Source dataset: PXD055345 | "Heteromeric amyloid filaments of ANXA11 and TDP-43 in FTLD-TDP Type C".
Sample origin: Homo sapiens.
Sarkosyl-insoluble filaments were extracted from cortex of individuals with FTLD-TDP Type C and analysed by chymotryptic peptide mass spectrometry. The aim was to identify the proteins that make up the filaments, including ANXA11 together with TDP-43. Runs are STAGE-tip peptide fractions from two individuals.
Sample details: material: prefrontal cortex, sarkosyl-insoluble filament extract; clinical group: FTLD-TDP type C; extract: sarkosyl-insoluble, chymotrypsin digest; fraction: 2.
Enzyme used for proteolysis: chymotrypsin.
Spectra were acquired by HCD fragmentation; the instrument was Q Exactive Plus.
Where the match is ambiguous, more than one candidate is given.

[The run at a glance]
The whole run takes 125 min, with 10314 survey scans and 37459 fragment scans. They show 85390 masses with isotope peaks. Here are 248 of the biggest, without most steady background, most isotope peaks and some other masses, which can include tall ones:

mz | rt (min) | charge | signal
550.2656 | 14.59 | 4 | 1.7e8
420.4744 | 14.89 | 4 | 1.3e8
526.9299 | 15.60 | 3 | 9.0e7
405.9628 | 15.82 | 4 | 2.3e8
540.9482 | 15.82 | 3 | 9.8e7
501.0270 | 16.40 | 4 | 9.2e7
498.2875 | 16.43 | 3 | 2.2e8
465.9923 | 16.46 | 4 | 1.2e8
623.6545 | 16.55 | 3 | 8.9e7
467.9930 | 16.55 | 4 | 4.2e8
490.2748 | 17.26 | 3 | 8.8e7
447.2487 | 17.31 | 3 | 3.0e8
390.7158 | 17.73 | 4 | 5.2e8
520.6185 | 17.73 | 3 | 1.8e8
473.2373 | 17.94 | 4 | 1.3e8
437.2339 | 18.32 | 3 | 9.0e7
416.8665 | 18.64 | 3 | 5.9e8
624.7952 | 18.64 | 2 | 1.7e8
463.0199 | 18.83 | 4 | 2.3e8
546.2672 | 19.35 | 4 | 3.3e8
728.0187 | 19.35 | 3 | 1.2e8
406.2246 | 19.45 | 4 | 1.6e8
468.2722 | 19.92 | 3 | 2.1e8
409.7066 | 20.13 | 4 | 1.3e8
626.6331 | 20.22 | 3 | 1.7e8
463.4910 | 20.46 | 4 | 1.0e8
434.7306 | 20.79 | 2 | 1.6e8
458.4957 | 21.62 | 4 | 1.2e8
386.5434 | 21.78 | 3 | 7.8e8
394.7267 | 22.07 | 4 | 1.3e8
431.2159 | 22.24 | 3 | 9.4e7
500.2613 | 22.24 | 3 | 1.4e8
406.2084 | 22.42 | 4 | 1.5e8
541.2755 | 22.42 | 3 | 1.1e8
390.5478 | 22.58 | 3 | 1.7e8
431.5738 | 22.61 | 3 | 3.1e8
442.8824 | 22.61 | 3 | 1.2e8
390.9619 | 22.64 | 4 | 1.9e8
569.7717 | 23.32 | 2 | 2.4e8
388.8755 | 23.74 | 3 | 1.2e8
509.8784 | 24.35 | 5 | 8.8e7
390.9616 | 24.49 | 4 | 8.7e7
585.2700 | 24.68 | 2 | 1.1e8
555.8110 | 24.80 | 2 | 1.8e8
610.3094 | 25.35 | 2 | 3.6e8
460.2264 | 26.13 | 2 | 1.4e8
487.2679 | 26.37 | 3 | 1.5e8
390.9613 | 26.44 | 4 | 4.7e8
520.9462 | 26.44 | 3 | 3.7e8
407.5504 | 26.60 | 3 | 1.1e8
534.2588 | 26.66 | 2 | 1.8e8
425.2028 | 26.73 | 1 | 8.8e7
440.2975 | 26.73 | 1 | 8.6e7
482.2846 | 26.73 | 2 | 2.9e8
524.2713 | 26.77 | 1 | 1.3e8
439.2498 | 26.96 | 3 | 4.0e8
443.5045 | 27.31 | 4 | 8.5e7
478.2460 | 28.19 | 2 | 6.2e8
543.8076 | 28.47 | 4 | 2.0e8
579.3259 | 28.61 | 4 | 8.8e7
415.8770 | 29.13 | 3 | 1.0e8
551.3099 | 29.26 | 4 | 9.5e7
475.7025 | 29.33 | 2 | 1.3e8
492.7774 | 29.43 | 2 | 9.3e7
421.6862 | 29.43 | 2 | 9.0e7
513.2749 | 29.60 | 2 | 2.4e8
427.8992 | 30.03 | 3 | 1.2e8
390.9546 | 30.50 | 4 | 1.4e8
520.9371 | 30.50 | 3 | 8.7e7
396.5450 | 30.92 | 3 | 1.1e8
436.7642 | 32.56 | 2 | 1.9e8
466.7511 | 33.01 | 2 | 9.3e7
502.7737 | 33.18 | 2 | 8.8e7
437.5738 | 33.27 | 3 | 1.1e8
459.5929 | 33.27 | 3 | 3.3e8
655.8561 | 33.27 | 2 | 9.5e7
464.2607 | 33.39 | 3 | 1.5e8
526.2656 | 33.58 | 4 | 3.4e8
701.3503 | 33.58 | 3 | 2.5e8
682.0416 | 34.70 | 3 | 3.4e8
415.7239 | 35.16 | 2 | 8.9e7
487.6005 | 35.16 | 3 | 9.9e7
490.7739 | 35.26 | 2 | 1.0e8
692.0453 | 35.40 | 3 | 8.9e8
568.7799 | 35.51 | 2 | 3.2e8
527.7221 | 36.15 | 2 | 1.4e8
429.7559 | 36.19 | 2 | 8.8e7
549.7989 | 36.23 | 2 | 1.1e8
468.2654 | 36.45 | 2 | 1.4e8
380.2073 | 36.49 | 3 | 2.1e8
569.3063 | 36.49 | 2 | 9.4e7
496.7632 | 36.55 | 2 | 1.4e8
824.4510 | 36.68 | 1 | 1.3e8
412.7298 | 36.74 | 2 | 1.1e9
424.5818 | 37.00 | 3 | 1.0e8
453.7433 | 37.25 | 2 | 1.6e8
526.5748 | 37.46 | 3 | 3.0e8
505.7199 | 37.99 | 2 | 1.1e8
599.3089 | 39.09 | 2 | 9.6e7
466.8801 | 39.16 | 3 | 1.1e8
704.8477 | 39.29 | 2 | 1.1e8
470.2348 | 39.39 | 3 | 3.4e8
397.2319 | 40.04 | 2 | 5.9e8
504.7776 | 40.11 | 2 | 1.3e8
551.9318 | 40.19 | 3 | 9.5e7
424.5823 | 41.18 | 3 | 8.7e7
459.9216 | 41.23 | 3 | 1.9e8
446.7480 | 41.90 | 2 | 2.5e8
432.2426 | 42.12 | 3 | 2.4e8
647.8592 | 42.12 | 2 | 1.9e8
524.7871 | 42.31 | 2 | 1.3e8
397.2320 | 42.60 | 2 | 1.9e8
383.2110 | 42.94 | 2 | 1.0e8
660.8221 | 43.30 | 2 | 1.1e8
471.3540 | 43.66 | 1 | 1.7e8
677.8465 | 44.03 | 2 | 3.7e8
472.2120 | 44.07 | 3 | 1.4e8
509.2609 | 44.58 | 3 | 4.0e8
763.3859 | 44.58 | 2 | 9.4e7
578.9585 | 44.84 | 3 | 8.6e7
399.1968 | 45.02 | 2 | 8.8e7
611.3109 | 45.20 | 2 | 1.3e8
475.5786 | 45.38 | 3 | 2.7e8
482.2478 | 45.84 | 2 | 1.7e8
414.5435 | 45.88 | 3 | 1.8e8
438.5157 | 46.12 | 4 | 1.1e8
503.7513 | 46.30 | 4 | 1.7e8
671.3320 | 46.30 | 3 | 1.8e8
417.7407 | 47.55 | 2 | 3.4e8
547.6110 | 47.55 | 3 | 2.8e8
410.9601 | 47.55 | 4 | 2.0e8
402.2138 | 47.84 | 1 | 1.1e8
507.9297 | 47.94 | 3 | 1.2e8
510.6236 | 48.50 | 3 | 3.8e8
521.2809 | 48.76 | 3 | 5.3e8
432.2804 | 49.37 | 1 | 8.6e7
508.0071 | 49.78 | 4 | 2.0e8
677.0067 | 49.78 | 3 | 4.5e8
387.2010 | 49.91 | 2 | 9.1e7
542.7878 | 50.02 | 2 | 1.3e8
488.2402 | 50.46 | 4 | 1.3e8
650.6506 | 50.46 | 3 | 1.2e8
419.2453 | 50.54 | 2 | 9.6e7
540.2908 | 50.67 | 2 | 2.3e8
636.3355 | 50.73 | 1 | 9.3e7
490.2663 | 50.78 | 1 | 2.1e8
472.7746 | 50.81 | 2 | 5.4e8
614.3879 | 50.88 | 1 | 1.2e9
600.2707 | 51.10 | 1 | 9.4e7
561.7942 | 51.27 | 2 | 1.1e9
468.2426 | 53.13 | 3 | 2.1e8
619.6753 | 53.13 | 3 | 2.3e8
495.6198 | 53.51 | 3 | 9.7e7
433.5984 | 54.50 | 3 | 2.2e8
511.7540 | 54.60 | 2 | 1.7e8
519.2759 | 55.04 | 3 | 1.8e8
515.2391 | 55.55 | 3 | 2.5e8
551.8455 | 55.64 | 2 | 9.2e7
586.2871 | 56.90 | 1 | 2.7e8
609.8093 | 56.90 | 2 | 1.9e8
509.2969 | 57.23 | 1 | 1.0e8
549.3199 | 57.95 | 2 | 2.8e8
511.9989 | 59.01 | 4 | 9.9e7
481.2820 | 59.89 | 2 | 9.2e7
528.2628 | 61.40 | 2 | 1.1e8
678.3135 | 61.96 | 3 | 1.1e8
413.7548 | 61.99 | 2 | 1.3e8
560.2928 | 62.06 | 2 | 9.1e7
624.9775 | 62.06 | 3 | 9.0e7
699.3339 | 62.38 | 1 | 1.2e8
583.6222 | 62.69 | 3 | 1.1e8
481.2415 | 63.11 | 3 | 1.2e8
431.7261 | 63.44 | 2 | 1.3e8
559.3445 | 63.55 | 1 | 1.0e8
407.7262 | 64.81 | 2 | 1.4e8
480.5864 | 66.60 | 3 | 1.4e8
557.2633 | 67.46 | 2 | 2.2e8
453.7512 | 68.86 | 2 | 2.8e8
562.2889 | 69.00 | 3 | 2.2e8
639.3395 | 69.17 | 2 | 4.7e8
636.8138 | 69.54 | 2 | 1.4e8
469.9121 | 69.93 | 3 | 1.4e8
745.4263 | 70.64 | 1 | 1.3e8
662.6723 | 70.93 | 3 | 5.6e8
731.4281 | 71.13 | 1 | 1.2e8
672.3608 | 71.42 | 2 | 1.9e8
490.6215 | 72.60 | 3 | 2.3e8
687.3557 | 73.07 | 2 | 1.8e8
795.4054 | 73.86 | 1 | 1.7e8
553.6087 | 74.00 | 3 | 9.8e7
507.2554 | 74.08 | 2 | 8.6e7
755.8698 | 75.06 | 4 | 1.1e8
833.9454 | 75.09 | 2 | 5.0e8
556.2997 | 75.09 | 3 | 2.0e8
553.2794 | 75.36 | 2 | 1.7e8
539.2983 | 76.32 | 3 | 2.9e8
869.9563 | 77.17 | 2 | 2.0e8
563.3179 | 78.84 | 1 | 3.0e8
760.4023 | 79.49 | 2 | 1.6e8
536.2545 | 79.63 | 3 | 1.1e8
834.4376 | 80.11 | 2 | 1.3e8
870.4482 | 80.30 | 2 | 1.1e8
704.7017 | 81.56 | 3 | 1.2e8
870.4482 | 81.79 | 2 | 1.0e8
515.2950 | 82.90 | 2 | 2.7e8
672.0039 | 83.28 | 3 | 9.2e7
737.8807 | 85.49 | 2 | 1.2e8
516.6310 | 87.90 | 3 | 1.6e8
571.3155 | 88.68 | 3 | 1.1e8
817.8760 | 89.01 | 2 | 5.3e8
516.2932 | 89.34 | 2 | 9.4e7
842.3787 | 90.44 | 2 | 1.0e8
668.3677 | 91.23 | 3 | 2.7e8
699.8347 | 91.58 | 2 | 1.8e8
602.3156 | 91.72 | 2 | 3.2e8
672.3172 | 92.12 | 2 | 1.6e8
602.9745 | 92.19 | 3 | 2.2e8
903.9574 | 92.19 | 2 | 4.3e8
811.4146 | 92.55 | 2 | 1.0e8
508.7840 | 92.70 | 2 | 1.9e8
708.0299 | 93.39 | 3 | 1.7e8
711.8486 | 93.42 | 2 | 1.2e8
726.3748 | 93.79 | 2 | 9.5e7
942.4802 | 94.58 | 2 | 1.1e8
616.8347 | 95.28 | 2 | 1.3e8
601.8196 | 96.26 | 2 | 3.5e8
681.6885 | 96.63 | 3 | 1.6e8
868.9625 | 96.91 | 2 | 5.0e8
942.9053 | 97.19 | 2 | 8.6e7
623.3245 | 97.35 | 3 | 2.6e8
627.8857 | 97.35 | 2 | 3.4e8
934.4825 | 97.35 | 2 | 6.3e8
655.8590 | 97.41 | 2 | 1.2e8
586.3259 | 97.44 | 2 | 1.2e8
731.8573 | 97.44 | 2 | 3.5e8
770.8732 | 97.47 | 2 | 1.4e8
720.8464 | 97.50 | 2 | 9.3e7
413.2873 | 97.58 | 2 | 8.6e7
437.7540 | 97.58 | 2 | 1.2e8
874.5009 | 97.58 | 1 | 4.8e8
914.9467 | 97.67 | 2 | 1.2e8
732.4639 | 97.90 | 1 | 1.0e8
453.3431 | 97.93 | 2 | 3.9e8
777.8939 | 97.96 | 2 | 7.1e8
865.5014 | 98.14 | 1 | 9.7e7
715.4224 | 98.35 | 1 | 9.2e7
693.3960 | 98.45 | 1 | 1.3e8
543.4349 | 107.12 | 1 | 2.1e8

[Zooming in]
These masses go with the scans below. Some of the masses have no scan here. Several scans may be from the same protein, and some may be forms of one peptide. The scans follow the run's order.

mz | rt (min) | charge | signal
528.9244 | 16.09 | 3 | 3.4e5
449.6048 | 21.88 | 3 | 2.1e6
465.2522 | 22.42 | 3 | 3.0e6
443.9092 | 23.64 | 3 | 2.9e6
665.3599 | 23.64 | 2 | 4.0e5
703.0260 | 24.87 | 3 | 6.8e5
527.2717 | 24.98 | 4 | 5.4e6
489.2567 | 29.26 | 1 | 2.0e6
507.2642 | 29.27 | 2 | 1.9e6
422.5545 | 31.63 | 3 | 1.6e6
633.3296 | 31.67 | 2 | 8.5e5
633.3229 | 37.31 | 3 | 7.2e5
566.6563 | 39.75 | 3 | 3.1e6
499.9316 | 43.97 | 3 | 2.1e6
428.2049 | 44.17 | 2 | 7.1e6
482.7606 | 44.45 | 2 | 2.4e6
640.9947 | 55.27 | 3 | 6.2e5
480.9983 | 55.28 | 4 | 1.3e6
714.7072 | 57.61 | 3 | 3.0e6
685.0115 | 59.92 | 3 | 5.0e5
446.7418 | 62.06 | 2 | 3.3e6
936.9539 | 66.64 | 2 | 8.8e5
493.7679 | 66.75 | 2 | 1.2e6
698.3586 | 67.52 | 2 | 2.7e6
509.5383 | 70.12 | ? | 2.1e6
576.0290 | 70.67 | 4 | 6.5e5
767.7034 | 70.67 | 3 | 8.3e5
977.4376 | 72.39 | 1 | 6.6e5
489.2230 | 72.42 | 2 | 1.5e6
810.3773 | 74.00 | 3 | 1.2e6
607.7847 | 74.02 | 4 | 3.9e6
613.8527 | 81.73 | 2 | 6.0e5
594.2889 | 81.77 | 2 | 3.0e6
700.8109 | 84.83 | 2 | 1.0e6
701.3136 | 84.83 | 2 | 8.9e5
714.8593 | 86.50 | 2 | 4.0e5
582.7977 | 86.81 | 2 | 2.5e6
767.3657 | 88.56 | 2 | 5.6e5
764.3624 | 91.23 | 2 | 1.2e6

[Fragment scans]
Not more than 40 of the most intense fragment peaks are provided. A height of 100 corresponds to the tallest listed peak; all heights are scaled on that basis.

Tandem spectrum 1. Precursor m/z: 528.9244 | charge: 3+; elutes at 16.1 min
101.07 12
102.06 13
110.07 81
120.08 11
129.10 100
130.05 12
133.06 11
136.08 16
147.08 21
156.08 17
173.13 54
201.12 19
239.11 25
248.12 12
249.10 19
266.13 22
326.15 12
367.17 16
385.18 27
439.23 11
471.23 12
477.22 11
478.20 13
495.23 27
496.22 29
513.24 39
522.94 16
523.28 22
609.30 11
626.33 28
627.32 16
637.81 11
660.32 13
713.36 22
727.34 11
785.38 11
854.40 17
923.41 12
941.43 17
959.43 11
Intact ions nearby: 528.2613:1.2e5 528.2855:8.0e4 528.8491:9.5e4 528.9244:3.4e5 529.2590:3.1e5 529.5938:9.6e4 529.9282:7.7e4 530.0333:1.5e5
Peptide candidates:
1. LSTHTSTGSSIQHTQ - 99%
Matched peaks: 147.08 y1, 248.12 y2, 385.18 y3, 513.24 y4, 626.33 y5, 713.36 y6, 201.12 b2, 439.23 b4, 627.32 b6, 785.38 b8, 959.43 b10, 130.05 y1-NH3, 367.17 y3-H2O, 495.23 y4-H2O, 496.22 y4-NH3, 727.34 y14-H2O^2, 609.30 b6-H2O, 854.40 b9-H2O, 941.43 b10-H2O, 471.23 b10-H2O^2, 660.32 b13-H2O^2, 173.13 a2, 239.11 internal-TH, 266.13 internal-QH, 326.15 internal-STH, 101.07 immonium Q, 110.07 immonium H

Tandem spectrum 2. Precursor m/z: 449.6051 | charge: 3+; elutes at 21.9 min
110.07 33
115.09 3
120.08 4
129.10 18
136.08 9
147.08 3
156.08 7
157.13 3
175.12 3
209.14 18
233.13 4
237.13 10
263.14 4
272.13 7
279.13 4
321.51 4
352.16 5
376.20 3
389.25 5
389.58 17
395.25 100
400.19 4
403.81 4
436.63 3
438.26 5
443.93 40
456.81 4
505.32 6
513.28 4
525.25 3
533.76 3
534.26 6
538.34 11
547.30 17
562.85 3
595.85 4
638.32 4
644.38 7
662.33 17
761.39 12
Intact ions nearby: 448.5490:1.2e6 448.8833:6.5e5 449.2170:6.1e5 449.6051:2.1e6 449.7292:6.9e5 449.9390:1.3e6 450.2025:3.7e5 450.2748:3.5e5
Peptide candidates:
1. RDQIIRVKRY - 90%
Matched peaks: 538.34 y8^2, 595.85 y9^2, 272.13 b2, 400.19 b3, 513.28 b4, 505.32 b8^2, 443.93 prec-NH3^3, 136.08 immonium Y

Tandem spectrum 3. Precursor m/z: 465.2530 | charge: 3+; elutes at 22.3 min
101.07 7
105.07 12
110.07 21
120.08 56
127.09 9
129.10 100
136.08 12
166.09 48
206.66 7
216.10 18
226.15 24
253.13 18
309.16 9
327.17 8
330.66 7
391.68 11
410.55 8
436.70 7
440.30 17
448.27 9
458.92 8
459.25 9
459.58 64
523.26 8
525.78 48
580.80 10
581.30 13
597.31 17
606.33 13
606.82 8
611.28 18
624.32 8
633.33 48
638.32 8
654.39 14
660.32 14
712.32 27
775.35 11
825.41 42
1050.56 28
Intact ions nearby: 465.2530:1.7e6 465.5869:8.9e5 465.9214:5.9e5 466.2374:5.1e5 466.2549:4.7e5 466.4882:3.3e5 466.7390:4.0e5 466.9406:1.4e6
Peptide candidates:
1. KSQPKLDRTSSF - 99%
Matched peaks: 166.09 y1, 712.32 y6, 825.41 y7, 1050.56 y9, 525.78 y9^2, 633.33 y11^2, 580.80 y10-H2O^2, 581.30 y10-NH3^2, 624.32 y11-H2O^2, 327.17 b3-NH3, 606.33 b11-NH3^2, 459.25 prec-H2O^3, 459.58 prec-NH3^3, 216.10 internal-SQ, 226.15 internal-PK, 101.07 immonium Q, 120.08 immonium F

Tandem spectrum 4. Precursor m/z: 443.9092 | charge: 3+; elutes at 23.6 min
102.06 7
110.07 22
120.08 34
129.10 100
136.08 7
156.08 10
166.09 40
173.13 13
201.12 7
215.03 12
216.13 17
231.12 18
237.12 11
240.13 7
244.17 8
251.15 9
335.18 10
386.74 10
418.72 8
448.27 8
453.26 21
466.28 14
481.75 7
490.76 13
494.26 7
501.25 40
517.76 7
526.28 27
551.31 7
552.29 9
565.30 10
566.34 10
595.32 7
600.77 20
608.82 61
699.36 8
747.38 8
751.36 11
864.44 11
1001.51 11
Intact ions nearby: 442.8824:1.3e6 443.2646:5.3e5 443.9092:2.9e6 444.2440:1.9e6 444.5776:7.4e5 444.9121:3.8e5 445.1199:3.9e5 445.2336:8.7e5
Peptide candidates:
1. ISKHLEQKEAF - 99%
Matched peaks: 166.09 y1, 237.12 y2, 494.26 y4, 751.36 y6, 864.44 y7, 1001.51 y8, 501.25 y8^2, 565.30 y9^2, 608.82 y10^2, 201.12 b2, 466.28 b4, 448.27 b4-H2O, 173.13 a2, 216.13 internal-SK, 251.15 internal-HL, 102.06 immonium E, 110.07 immonium H, 120.08 immonium F

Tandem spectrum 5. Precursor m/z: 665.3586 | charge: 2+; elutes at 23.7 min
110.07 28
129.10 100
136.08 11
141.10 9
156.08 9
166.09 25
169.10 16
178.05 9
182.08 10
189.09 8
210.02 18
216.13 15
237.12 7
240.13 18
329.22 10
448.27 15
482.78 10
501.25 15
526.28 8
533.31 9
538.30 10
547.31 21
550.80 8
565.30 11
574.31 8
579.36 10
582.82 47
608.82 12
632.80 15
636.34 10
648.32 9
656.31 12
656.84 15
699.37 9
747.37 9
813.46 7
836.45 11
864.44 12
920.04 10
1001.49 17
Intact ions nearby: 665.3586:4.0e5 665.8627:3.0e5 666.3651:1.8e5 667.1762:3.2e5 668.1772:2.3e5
The same neutral mass as scan 4, in a different charge state and at about the same time. Shared peaks include that scan's y1, y2, y7, y8, y8^2, y9^2 and y10^2.
Peptide candidates:
1. ISKHLEQKEAF - 99%
Matched peaks: 166.09 y1, 237.12 y2, 864.44 y7, 1001.49 y8, 501.25 y8^2, 565.30 y9^2, 608.82 y10^2, 329.22 b3, 579.36 b5, 482.78 b8^2, 547.31 b9^2, 582.82 b10^2, 448.27 b4-H2O, 538.30 b9-H2O^2, 574.31 b10-NH3^2, 216.13 internal-SK, 110.07 immonium H

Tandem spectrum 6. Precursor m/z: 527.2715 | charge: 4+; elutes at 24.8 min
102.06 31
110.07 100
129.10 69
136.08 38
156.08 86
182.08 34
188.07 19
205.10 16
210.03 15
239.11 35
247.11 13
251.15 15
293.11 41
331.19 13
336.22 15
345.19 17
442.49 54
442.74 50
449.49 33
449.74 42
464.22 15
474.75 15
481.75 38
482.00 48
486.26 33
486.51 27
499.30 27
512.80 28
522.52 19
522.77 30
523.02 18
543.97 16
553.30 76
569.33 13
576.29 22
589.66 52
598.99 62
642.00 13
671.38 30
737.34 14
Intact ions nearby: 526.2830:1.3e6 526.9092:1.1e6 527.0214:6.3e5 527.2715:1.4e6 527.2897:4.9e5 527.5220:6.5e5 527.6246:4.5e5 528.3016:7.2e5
Peptide candidates:
1. RRTVSVPVEGRPHGEHEY picked at isotope +1 - 35%
Matched peaks: 182.08 y1, 512.80 b9^2, 553.30 b15^3, 598.99 b16^3, 642.00 b17^3, 293.11 y2-H2O, 522.52 prec-H2O^4, 522.77 prec-NH3^4, 102.06 immonium E, 110.07 immonium H, 136.08 immonium Y, 523.02 prec-NH3^4+i

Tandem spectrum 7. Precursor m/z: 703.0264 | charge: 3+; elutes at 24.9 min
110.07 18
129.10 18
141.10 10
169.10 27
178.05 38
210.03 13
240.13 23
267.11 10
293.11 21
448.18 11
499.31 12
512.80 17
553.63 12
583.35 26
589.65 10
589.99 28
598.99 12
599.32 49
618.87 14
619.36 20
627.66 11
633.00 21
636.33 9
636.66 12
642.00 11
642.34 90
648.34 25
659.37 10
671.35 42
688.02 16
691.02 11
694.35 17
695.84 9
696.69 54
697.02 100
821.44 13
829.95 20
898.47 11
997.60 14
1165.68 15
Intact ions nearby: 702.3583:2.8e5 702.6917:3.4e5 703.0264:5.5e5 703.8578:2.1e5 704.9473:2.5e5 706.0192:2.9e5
Peptide candidates:
1. RRTVSVPVEGRPHGEHEY picked at isotope +2 - 60%
Matched peaks: 448.18 y3, 512.80 b9^2, 619.36 b11^2, 293.11 y2-H2O, 659.37 b12-NH3^2, 696.69 prec-NH3^3, 110.07 immonium H, 697.02 prec-NH3^3+i

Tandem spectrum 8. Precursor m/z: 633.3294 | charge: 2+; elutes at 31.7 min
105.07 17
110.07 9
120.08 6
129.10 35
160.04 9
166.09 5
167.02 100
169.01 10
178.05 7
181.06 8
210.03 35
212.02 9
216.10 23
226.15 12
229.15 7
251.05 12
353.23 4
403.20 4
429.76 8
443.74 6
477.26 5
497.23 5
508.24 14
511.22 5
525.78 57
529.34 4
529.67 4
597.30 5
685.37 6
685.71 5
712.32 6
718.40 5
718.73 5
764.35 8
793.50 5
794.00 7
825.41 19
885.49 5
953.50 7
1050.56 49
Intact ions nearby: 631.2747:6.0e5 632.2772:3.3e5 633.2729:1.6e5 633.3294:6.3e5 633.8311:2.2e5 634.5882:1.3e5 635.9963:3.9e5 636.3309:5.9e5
Against scan 3, this peptide measures about 128.09 Da lighter. Recurring here: scan 3's y1, y7, y9 and y9^2.
Peptide candidates:
1. SQPKLDRTSSF - 99%
Matched peaks: 166.09 y1, 597.30 y5, 825.41 y7, 953.50 y8, 477.26 y8^2, 1050.56 y9, 525.78 y9^2, 216.10 b2, 120.08 immonium F

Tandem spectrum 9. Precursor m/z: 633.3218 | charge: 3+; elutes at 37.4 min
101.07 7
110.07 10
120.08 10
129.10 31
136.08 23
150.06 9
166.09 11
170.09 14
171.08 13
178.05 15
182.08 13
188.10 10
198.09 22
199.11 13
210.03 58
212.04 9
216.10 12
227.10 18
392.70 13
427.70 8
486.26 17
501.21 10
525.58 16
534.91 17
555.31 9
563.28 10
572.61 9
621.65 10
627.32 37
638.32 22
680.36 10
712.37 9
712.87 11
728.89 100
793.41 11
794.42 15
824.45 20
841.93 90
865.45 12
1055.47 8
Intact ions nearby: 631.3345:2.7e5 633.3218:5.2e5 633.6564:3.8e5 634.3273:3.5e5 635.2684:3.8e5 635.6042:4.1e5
Peptide candidates:
1. QSPEPSYGPARPRQQSL - 90%
Matched peaks: 555.31 y10^2, 680.36 y12^2, 728.89 y13^2, 793.41 y14^2, 841.93 y15^2, 216.10 b2, 712.37 b13^2, 198.09 b2-H2O, 101.07 a1, 188.10 a2, 627.32 prec-H2O^3, 199.11 internal-PE-CO, 227.10 internal-PE, 136.08 immonium Y, 712.87 b13^2+i

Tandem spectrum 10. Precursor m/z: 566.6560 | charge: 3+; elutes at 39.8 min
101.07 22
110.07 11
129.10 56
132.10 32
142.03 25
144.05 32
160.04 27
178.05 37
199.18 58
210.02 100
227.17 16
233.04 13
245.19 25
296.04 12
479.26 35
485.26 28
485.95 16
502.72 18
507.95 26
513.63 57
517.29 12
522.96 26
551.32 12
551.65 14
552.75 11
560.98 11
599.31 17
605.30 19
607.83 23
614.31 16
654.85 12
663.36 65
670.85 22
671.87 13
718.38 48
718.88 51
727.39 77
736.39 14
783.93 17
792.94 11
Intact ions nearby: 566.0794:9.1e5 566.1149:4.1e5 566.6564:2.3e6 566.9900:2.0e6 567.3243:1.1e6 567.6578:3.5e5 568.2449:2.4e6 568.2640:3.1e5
Peptide candidates:
1. LINRKEEENAKQIL - 90%
Matched peaks: 132.10 y1, 245.19 y2, 736.39 y12^2, 792.94 y13^2, 227.17 b2, 599.31 b10^2, 663.36 b11^2, 727.39 b12^2, 783.93 b13^2, 654.85 b11-NH3^2, 718.38 b12-H2O^2, 718.88 b12-NH3^2, 199.18 a2, 560.98 prec-NH3^3, 101.07 immonium Q

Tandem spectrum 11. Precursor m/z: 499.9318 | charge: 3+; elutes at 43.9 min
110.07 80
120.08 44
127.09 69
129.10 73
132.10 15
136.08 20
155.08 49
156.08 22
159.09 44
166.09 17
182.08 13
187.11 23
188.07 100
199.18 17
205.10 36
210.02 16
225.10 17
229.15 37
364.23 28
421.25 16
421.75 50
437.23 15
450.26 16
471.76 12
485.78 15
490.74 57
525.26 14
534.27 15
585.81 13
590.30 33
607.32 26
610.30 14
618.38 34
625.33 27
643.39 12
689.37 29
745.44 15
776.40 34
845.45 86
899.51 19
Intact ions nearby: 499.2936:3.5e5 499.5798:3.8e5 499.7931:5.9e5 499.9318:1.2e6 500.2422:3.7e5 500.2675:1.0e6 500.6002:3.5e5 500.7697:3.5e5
Peptide candidates:
1. ILHSSSPSVRQTW - 99%
Matched peaks: 205.10 y1, 590.30 y4, 689.37 y5, 776.40 y6, 437.23 y7^2, 364.23 b3, 625.33 b6, 607.32 b6-H2O, 199.18 a2, 110.07 immonium H, 159.09 immonium W

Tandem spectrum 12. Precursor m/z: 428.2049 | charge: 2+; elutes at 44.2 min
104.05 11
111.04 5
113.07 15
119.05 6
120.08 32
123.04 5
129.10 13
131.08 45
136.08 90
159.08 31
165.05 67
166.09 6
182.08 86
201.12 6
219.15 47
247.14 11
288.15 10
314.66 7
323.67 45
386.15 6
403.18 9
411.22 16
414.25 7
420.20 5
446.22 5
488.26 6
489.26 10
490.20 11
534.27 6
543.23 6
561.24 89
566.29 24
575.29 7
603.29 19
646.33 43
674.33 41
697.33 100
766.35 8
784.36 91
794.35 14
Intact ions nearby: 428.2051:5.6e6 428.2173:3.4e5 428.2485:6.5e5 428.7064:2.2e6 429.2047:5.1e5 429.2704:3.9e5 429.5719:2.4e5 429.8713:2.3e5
Peptide candidates:
1. ASMRDLY - 99%
Matched peaks: 182.08 y1, 566.29 y4, 697.33 y5, 784.36 y6, 159.08 b2, 446.22 b4, 561.24 b5, 674.33 b6, 766.35 y6-H2O, 543.23 b5-H2O, 131.08 a2, 646.33 a6, 288.15 internal-MR, 403.18 internal-MRD, 490.20 internal-SMRD, 104.05 immonium M, 136.08 immonium Y

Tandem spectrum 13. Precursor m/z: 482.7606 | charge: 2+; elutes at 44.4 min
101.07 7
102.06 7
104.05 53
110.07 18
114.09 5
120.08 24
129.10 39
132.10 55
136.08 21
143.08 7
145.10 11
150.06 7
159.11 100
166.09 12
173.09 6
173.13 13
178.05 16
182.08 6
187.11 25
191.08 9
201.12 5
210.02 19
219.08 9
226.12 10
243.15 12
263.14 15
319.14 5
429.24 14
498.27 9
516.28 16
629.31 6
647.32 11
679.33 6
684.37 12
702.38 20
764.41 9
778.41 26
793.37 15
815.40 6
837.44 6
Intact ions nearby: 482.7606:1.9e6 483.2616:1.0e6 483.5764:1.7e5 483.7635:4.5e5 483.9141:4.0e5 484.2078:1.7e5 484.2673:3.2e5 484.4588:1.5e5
Peptide candidates:
1. SVNKSVSML - 99%
Matched peaks: 132.10 y1, 263.14 y2, 778.41 y7, 187.11 b2, 429.24 b4, 516.28 b5, 702.38 b7, 114.09 y1-H2O, 498.27 b5-H2O, 684.37 b7-H2O, 815.40 b8-H2O, 159.11 a2, 191.08 internal-SM-CO, 219.08 internal-SM, 243.15 internal-NK, 104.05 immonium M

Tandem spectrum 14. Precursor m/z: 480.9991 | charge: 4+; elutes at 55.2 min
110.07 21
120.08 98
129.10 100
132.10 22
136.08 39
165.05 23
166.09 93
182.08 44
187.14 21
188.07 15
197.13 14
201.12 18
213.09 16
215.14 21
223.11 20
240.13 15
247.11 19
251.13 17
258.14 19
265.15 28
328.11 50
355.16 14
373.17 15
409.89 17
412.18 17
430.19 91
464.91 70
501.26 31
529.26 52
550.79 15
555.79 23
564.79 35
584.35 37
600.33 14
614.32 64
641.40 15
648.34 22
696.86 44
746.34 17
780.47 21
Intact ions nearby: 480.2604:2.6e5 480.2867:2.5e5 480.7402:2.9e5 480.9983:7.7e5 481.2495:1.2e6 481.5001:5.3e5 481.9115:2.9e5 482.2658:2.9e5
Peptide candidates:
1. KEDGVPDDMKGKDKIVF - 90%
Matched peaks: 166.09 y1, 265.15 y2, 648.34 y11^2, 696.86 y12^2, 464.91 y12^3, 258.14 b2, 373.17 b3, 430.19 b4, 529.26 b5, 240.13 b2-H2O, 355.16 b3-H2O, 412.18 b4-H2O, 501.26 a5, 197.13 internal-VP, 213.09 internal-PD, 328.11 internal-PDD, 120.08 immonium F

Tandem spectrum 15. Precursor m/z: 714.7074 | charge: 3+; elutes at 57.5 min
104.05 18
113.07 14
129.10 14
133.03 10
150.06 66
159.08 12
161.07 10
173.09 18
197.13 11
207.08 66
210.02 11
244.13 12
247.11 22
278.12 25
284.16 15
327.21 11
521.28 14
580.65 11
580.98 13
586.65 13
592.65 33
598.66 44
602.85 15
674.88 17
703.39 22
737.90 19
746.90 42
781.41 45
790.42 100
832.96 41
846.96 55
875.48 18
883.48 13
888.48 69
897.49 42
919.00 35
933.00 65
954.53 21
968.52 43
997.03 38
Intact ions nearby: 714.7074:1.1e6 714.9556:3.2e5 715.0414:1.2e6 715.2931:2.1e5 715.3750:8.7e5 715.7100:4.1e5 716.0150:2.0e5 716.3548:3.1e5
Peptide candidates:
1. GLRPAPAGRLSQGSGSSITAAGM - 99%
Matched peaks: 150.06 y1, 207.08 y2, 278.12 y3, 327.21 b3, 602.85 b12^2, 674.88 b14^2, 703.39 b15^2, 746.90 b16^2, 790.42 b17^2, 846.96 b18^2, 897.49 b19^2, 933.00 b20^2, 968.52 b21^2, 997.03 b22^2, 737.90 b16-H2O^2, 781.41 b17-H2O^2, 888.48 b19-H2O^2, 173.09 internal-TA, 244.13 internal-TAA, 104.05 immonium M

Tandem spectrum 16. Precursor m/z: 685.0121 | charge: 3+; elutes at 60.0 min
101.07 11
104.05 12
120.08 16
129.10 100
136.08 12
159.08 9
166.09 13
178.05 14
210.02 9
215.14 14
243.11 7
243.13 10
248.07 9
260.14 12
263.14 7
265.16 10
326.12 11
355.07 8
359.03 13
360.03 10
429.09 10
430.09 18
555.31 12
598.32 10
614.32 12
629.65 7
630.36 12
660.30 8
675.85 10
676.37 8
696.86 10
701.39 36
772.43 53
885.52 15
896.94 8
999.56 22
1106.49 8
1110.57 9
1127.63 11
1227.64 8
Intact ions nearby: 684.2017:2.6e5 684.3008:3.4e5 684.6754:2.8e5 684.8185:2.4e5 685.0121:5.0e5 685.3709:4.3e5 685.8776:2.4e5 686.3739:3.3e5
Peptide candidates:
1. MKEDGVPDDMKGKDKIVF picked at isotope +1 - 60%
Matched peaks: 166.09 y1, 265.16 y2, 696.86 y12^2, 896.94 y16^2, 260.14 b2, 660.30 b6, 104.05 immonium M, 120.08 immonium F

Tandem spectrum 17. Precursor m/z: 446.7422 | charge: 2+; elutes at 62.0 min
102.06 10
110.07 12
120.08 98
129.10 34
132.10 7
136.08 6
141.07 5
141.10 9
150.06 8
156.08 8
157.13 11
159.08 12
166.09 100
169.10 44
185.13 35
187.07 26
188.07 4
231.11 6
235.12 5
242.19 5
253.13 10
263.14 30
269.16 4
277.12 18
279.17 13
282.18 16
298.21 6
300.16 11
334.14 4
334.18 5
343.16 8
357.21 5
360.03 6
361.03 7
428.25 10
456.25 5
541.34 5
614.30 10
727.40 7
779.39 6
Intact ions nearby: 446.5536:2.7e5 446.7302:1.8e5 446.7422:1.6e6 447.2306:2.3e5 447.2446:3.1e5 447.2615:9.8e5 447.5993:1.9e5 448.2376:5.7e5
Peptide candidates:
1. LKDAIGEF - 95%
Matched peaks: 166.09 y1, 779.39 y7, 242.19 b2, 357.21 b3, 428.25 b4, 541.34 b5, 727.40 b7, 277.12 y2-H2O, 334.14 y3-H2O, 157.13 internal-AI-CO, 159.08 internal-DA-CO, 185.13 internal-AI, 187.07 internal-DA, 300.16 internal-DAI, 102.06 immonium E, 120.08 immonium F

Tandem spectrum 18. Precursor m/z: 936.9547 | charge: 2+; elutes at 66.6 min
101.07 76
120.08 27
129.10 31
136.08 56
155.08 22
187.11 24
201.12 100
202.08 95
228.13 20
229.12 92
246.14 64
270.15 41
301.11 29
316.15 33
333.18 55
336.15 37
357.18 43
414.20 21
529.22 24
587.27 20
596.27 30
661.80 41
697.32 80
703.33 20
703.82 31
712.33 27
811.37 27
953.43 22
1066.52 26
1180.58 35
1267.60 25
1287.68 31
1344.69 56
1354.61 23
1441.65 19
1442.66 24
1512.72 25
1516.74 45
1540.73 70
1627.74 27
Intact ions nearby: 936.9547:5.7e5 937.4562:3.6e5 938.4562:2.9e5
Peptide candidates:
1. DLQGDGPGGRLNSSSVSNL - 99%
Matched peaks: 246.14 y2, 333.18 y3, 1287.68 y13, 1344.69 y14, 1516.74 y16, 229.12 b2, 357.18 b3, 414.20 b4, 529.22 b5, 953.43 b10, 1066.52 b11, 1180.58 b12, 1267.60 b13, 1354.61 b14, 1441.65 b15, 1540.73 b16, 1627.74 b17, 228.13 y2-H2O, 316.15 y3-NH3, 1442.66 y15-NH3, 712.33 b15-H2O^2, 201.12 a2, 155.08 internal-GP, 187.11 internal-SV, 202.08 internal-NS, 301.11 internal-QGD, 101.07 immonium Q

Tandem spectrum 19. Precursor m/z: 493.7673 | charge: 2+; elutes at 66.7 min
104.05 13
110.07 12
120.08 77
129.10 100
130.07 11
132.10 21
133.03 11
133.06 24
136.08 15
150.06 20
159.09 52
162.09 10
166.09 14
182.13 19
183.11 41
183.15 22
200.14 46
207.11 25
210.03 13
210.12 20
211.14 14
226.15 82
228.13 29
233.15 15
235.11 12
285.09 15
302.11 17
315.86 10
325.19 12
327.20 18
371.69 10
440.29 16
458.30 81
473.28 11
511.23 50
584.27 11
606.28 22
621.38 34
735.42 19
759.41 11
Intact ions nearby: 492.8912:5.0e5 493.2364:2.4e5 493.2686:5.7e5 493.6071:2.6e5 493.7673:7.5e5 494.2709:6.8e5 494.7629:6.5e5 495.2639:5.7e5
Peptide candidates:
1. QVWDPKTL - 99%
Matched peaks: 132.10 y1, 233.15 y2, 458.30 y4, 759.41 y6, 228.13 b2, 440.29 y4-H2O, 371.69 y6-NH3^2, 210.12 b2-H2O, 511.23 b4-H2O, 200.14 a2, 327.20 internal-PKT, 159.09 immonium W

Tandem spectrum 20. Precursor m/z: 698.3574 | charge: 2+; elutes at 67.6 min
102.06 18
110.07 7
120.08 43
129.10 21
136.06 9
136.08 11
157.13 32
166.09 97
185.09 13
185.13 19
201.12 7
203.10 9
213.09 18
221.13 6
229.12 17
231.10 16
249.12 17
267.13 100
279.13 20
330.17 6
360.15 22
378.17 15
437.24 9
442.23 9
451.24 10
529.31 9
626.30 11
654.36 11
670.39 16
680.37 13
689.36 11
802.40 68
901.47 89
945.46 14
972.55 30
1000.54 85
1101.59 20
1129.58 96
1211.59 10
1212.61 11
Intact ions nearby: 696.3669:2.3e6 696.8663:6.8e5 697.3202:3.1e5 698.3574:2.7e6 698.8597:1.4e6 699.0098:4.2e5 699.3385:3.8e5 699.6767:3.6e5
Peptide candidates:
1. ALTSRTGDVVETF - 99%
Matched peaks: 166.09 y1, 267.13 y2, 1211.59 y11, 185.13 b2, 529.31 b5, 802.40 b8, 901.47 b9, 451.24 b9^2, 1000.54 b10, 1129.58 b11, 249.12 y2-H2O, 378.17 y3-H2O, 442.23 b9-H2O^2, 1212.61 b12-H2O, 157.13 a2, 972.55 a10, 1101.59 a11, 689.36 prec-H2O^2, 201.12 internal-VE-CO, 203.10 internal-ET-CO, 213.09 internal-ET-H2O, 229.12 internal-VE, 231.10 internal-ET, 330.17 internal-VET, 102.06 immonium E, 120.08 immonium F

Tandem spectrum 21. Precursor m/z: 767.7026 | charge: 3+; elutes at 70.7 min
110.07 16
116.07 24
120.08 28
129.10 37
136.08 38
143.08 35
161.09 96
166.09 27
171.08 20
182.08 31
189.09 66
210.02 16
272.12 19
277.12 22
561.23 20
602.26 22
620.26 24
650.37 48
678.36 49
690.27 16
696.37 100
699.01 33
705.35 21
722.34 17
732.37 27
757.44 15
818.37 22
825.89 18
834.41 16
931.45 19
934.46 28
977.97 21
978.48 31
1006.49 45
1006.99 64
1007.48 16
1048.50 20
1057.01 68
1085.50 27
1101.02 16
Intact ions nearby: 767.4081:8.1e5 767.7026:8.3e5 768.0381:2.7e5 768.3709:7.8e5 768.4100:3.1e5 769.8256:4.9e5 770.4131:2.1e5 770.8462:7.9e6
Peptide candidates:
1. TSTGSSIQHTQELLKEHEEF - 99%
Matched peaks: 166.09 y1, 561.23 y4, 690.27 y5, 818.37 y6, 931.45 y7, 834.41 y13^2, 934.46 y15^2, 977.97 y16^2, 1006.49 y17^2, 1057.01 y18^2, 189.09 b2, 277.12 y2-H2O, 825.89 y13-NH3^2, 1048.50 y18-NH3^2, 171.08 b2-H2O, 272.12 b3-H2O, 161.09 a2, 110.07 immonium H, 120.08 immonium F, 978.48 y16^2+i, 1006.99 y17^2+i

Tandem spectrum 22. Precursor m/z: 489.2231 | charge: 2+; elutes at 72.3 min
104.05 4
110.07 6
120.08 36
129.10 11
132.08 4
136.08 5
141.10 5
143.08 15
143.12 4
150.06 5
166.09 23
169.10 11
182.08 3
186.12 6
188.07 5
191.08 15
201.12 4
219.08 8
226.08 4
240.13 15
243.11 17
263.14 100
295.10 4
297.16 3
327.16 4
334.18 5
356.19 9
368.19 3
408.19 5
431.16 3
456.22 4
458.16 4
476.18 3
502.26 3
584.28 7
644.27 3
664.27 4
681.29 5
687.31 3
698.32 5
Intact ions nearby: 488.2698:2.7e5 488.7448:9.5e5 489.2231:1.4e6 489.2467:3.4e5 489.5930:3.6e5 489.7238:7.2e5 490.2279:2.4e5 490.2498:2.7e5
Peptide candidates:
1. SMEGAPAAPF - 90%
Matched peaks: 166.09 y1, 263.14 y2, 334.18 y3, 502.26 y5, 219.08 b2, 476.18 b5, 644.27 b7, 458.16 b5-H2O, 191.08 a2, 141.10 internal-AP-CO, 143.08 internal-AA, 169.10 internal-AP, 240.13 internal-APA, 297.16 internal-GAPA, 104.05 immonium M, 120.08 immonium F

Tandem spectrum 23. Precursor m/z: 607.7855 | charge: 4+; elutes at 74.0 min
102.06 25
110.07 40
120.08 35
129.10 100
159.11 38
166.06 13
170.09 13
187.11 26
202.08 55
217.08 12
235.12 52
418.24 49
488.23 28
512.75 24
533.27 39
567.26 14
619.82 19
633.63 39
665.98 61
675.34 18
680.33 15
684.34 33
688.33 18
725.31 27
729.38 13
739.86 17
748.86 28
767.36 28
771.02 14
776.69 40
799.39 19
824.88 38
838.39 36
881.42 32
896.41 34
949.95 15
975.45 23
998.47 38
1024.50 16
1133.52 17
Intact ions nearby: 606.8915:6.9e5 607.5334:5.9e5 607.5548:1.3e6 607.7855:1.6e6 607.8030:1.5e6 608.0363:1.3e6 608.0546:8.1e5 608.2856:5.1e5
Peptide candidates:
1. VSNMPHLSADIESAHIEREEY picked at isotope +1 - 95%
Matched peaks: 725.31 y5, 838.39 y6, 975.45 y7, 488.23 y7^2, 1133.52 y9, 567.26 y9^2, 688.33 y11^2, 824.88 y14^2, 881.42 y15^2, 949.95 y16^2, 633.63 y16^3, 998.47 y17^2, 665.98 y17^3, 776.69 y20^3, 187.11 b2, 159.11 a2, 202.08 internal-SN, 217.08 internal-ES, 235.12 internal-PH, 102.06 immonium E, 110.07 immonium H

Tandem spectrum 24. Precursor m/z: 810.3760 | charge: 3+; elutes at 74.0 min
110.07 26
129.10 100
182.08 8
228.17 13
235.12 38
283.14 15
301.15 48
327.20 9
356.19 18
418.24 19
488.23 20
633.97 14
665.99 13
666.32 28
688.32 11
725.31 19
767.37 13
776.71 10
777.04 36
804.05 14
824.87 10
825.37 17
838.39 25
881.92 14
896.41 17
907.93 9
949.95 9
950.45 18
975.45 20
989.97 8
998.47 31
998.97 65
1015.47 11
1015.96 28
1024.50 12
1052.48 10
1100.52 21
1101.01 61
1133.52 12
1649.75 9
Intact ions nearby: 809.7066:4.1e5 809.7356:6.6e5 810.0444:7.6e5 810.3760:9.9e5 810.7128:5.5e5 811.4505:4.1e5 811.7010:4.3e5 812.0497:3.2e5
Peptide candidates:
1. VSNMPHLSADIESAHIEREEY picked at isotope +2 - 90%
Matched peaks: 182.08 y1, 725.31 y5, 838.39 y6, 975.45 y7, 488.23 y7^2, 1133.52 y9, 688.32 y11^2, 824.87 y14^2, 949.95 y16^2, 998.47 y17^2, 301.15 b3, 1052.48 b10, 989.97 y17-NH3^2, 283.14 b3-H2O, 907.93 b17-NH3^2, 110.07 immonium H, 825.37 y14^2+i, 950.45 y16^2+i, 998.97 y17^2+i

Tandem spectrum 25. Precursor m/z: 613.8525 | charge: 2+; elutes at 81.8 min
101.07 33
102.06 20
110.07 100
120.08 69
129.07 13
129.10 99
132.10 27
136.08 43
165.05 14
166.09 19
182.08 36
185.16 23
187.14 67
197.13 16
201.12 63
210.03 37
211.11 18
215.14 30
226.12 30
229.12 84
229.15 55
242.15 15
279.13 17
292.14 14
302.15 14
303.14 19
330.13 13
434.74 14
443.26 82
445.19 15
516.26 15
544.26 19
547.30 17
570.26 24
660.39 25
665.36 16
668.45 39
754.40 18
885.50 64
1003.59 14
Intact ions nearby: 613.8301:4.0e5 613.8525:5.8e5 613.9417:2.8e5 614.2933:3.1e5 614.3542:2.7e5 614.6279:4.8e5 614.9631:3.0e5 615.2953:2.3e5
Peptide candidates:
1. EVLPQLSKEAL - 98%
Matched peaks: 132.10 y1, 547.30 y5, 660.39 y6, 885.50 y8, 443.26 y8^2, 229.12 b2, 434.74 y8-NH3^2, 211.11 b2-H2O, 102.06 a1, 201.12 a2, 101.07 immonium Q

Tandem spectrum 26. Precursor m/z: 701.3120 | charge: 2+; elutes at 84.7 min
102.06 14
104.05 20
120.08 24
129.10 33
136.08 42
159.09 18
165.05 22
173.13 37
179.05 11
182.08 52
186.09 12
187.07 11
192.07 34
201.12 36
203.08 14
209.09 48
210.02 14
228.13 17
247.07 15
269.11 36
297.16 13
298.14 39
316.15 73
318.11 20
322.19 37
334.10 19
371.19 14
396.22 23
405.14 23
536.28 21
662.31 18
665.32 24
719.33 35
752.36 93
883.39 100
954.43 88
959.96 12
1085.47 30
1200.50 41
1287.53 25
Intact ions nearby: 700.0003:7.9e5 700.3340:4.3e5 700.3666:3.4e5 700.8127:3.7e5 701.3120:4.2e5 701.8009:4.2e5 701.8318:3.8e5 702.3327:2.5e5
Peptide candidates:
1. LSDMAMSEVDRF picked at isotope +1 - 99%
Matched peaks: 322.19 y2, 536.28 y4, 665.32 y5, 752.36 y6, 883.39 y7, 954.43 y8, 1085.47 y9, 1200.50 y10, 1287.53 y11, 201.12 b2, 316.15 b3, 298.14 b3-H2O, 173.13 a2, 203.08 internal-MA, 247.07 internal-DM, 318.11 internal-DMA, 334.10 internal-SDM, 405.14 internal-SDMA, 102.06 immonium E, 104.05 immonium M, 120.08 immonium F

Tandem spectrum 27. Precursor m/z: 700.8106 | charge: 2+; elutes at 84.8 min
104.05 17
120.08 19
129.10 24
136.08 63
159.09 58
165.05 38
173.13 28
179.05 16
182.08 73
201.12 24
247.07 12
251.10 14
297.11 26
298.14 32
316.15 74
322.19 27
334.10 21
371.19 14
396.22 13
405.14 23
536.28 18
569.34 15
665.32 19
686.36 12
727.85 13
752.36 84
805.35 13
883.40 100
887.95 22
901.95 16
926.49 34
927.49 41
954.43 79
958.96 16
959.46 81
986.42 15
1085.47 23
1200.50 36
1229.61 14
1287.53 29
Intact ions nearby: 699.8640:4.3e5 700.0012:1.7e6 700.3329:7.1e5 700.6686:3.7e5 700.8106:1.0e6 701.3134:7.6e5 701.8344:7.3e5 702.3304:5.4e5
Peptide candidates:
1. LSDMAMSEVDRF - 99%
Matched peaks: 322.19 y2, 536.28 y4, 665.32 y5, 752.36 y6, 883.40 y7, 954.43 y8, 1085.47 y9, 1200.50 y10, 1287.53 y11, 201.12 b2, 316.15 b3, 298.14 b3-H2O, 173.13 a2, 247.07 internal-DM, 334.10 internal-SDM, 405.14 internal-SDMA, 104.05 immonium M, 120.08 immonium F

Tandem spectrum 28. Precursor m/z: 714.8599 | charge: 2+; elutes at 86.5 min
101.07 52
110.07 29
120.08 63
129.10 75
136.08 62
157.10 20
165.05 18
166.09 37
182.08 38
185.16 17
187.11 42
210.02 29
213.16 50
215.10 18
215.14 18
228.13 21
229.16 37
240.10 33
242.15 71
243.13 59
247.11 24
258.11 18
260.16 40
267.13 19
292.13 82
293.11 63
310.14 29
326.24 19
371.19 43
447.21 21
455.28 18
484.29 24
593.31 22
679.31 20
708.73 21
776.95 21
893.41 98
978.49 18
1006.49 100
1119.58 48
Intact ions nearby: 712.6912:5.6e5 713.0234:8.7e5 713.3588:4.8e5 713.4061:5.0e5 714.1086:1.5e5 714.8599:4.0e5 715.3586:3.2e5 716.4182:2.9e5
Peptide candidates:
1. DVIHQGQDLLQY - 99%
Matched peaks: 182.08 y1, 310.14 y2, 215.10 b2, 593.31 b5, 893.41 b8, 447.21 b8^2, 1006.49 b9, 1119.58 b10, 292.13 y2-H2O, 293.11 y2-NH3, 187.11 a2, 101.07 immonium Q, 110.07 immonium H, 136.08 immonium Y

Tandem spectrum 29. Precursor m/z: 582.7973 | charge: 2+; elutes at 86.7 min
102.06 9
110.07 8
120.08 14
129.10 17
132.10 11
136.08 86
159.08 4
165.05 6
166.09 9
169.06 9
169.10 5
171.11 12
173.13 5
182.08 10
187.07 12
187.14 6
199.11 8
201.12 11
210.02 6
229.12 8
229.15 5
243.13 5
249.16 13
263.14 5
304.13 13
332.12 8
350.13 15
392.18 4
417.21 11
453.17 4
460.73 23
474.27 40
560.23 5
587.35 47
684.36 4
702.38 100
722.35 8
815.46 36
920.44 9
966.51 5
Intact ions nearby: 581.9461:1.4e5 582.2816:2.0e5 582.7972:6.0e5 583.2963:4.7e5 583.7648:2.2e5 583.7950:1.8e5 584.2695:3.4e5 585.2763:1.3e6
Peptide candidates:
1. EGYIDLGREL - 99%
Matched peaks: 132.10 y1, 474.27 y4, 587.35 y5, 702.38 y6, 815.46 y7, 187.07 b2, 350.13 b3, 243.13 y2-H2O, 684.36 y6-H2O, 169.06 b2-H2O, 332.12 b3-H2O, 560.23 b5-H2O, 102.06 a1, 159.08 a2, 171.11 internal-LG, 201.12 internal-ID-CO, 229.12 internal-ID, 392.18 internal-YID, 136.08 immonium Y

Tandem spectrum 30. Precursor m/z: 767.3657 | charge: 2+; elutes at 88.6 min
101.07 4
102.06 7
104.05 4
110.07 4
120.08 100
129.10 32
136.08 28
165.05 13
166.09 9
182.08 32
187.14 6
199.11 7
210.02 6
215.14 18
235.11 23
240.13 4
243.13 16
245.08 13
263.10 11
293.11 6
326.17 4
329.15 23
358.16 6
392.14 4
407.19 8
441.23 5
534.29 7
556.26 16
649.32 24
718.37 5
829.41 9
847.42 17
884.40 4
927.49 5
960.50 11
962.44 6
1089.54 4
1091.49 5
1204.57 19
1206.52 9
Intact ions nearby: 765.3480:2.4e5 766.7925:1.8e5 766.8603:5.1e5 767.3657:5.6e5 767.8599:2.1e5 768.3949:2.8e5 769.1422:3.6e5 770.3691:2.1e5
Peptide candidates:
1. IEKYDPTIEDFY picked at isotope +1 - 99%
Matched peaks: 182.08 y1, 329.15 y2, 884.40 y7, 243.13 b2, 534.29 b4, 649.32 b5, 847.42 b7, 960.50 b8, 1089.54 b9, 1204.57 b10, 829.41 b7-H2O, 215.14 a2, 199.11 internal-PT, 235.11 internal-DF-CO, 245.08 internal-ED, 263.10 internal-DF, 358.16 internal-IED, 392.14 internal-EDF, 407.19 internal-KYD, 441.23 internal-PTIE, 556.26 internal-PTIED, 102.06 immonium E, 120.08 immonium F, 136.08 immonium Y

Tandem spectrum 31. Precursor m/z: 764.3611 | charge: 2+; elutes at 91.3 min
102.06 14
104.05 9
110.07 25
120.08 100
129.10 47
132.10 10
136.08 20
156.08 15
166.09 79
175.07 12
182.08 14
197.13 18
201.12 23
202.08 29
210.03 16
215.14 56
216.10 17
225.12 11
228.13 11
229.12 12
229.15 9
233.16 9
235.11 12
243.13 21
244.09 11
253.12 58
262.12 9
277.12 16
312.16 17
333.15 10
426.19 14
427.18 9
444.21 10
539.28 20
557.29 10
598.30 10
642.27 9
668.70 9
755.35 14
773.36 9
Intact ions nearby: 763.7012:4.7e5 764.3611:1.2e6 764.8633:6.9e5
Peptide candidates:
1. EISNLDTLTNSSSF - 99%
Matched peaks: 166.09 y1, 253.12 y2, 427.18 y4, 642.27 y6, 755.35 y7, 243.13 b2, 444.21 b4, 557.29 b5, 773.36 b7, 235.11 y2-H2O, 225.12 b2-H2O, 312.16 b3-H2O, 426.19 b4-H2O, 539.28 b5-H2O, 102.06 a1, 215.14 a2, 175.07 internal-SS, 201.12 internal-IS, 202.08 internal-SN, 216.10 internal-TN, 228.13 internal-NL, 229.12 internal-LD, 120.08 immonium F

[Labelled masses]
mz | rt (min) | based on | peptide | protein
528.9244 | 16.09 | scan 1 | LSTHTSTGSSIQHTQ | TRIO
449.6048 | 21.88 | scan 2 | RDQIIRVKRY | RAP2A (or a close relative)
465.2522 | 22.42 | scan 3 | KSQPKLDRTSSF | SYNGAP1
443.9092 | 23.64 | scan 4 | ISKHLEQKEAF | TRIO (or a close relative)
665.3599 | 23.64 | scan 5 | ISKHLEQKEAF | TRIO (or a close relative)
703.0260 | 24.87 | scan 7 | RRTVSVPVEGRPHGEHEY picked at isotope +2 (uncertain) | SYNGAP1, if the peptide is right
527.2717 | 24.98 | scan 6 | RRTVSVPVEGRPHGEHEY picked at isotope +1 (only a guess) | SYNGAP1, if the peptide is right
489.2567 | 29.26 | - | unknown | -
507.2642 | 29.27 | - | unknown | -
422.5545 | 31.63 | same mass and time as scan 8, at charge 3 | SQPKLDRTSSF | SYNGAP1
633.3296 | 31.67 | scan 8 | SQPKLDRTSSF | SYNGAP1
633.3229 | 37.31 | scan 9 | QSPEPSYGPARPRQQSL | SYNGAP1
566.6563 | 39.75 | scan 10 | LINRKEEENAKQIL | SLC2A3
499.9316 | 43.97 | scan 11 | ILHSSSPSVRQTW | TRIO
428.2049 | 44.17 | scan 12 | ASMRDLY | RAP2A (or a close relative)
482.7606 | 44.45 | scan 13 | SVNKSVSML | SYNGAP1
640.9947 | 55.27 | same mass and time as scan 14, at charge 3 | KEDGVPDDMKGKDKIVF | TRIO
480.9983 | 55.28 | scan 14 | KEDGVPDDMKGKDKIVF | TRIO
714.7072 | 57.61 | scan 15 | GLRPAPAGRLSQGSGSSITAAGM | SYNGAP1
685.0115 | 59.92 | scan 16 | MKEDGVPDDMKGKDKIVF picked at isotope +1 (uncertain) | TRIO, if the peptide is right
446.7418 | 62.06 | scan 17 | LKDAIGEF | SYNGAP1
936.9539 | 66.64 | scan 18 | DLQGDGPGGRLNSSSVSNL | SYNGAP1
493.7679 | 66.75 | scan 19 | QVWDPKTL | TRIO
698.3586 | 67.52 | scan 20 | ALTSRTGDVVETF | TRIO
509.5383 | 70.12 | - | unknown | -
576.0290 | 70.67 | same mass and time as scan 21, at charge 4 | TSTGSSIQHTQELLKEHEEF | TRIO
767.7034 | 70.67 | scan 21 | TSTGSSIQHTQELLKEHEEF | TRIO
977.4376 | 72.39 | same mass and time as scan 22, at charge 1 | SMEGAPAAPF | SYNGAP1
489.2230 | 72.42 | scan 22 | SMEGAPAAPF | SYNGAP1
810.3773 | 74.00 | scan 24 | VSNMPHLSADIESAHIEREEY picked at isotope +2 | SYNGAP1
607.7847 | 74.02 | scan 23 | VSNMPHLSADIESAHIEREEY picked at isotope +1 | SYNGAP1
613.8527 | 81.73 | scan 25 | EVLPQLSKEAL | SYNGAP1
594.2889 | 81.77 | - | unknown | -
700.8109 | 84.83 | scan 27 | LSDMAMSEVDRF | SYNGAP1
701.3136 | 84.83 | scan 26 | LSDMAMSEVDRF picked at isotope +1 | SYNGAP1
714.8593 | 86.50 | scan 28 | DVIHQGQDLLQY | TRIO
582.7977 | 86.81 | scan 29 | EGYIDLGREL | SYNGAP1 (or a close relative)
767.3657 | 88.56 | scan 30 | IEKYDPTIEDFY picked at isotope +1 | RAP2A (or a close relative)
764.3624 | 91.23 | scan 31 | EISNLDTLTNSSSF | SYNGAP1

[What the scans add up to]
- Scans 1, 4, 5, 11, 14, 19, 20, 21 and 28: 8 peptides of Triple functional domain protein (TRIO, O75962). These scans cover residues 844-855, 1060-1070, 1162-1185, 1493-1500, 2000-2016 and 2237-2262 of its 3097 residues. 1 of the peptides could also come from a close relative. Scan 16 may belong here too.
- Scans 2, 12 and 30: 3 peptides of Ras-related protein Rap-2a (RAP2A, P10114). These scans cover residues 29-40, 65-71 and 97-106 of its 183 residues. Each could also come from a close relative.
- Scans 3, 8, 9, 13, 15, 17, 18, 22, 23, 24, 25, 26, 27, 29 and 31: 13 peptides of Ras/Rap GTPase-activating protein SynGAP (SYNGAP1, Q96PV0). These scans cover residues 117-126, 145-156, 465-476, 506-513, 666-689, 698-708, 836-863, 882-904, 1093-1109 and 1158-1178 of its 1343 residues. 1 of the peptides could also come from a close relative. Scans 6 and 7 may belong here too.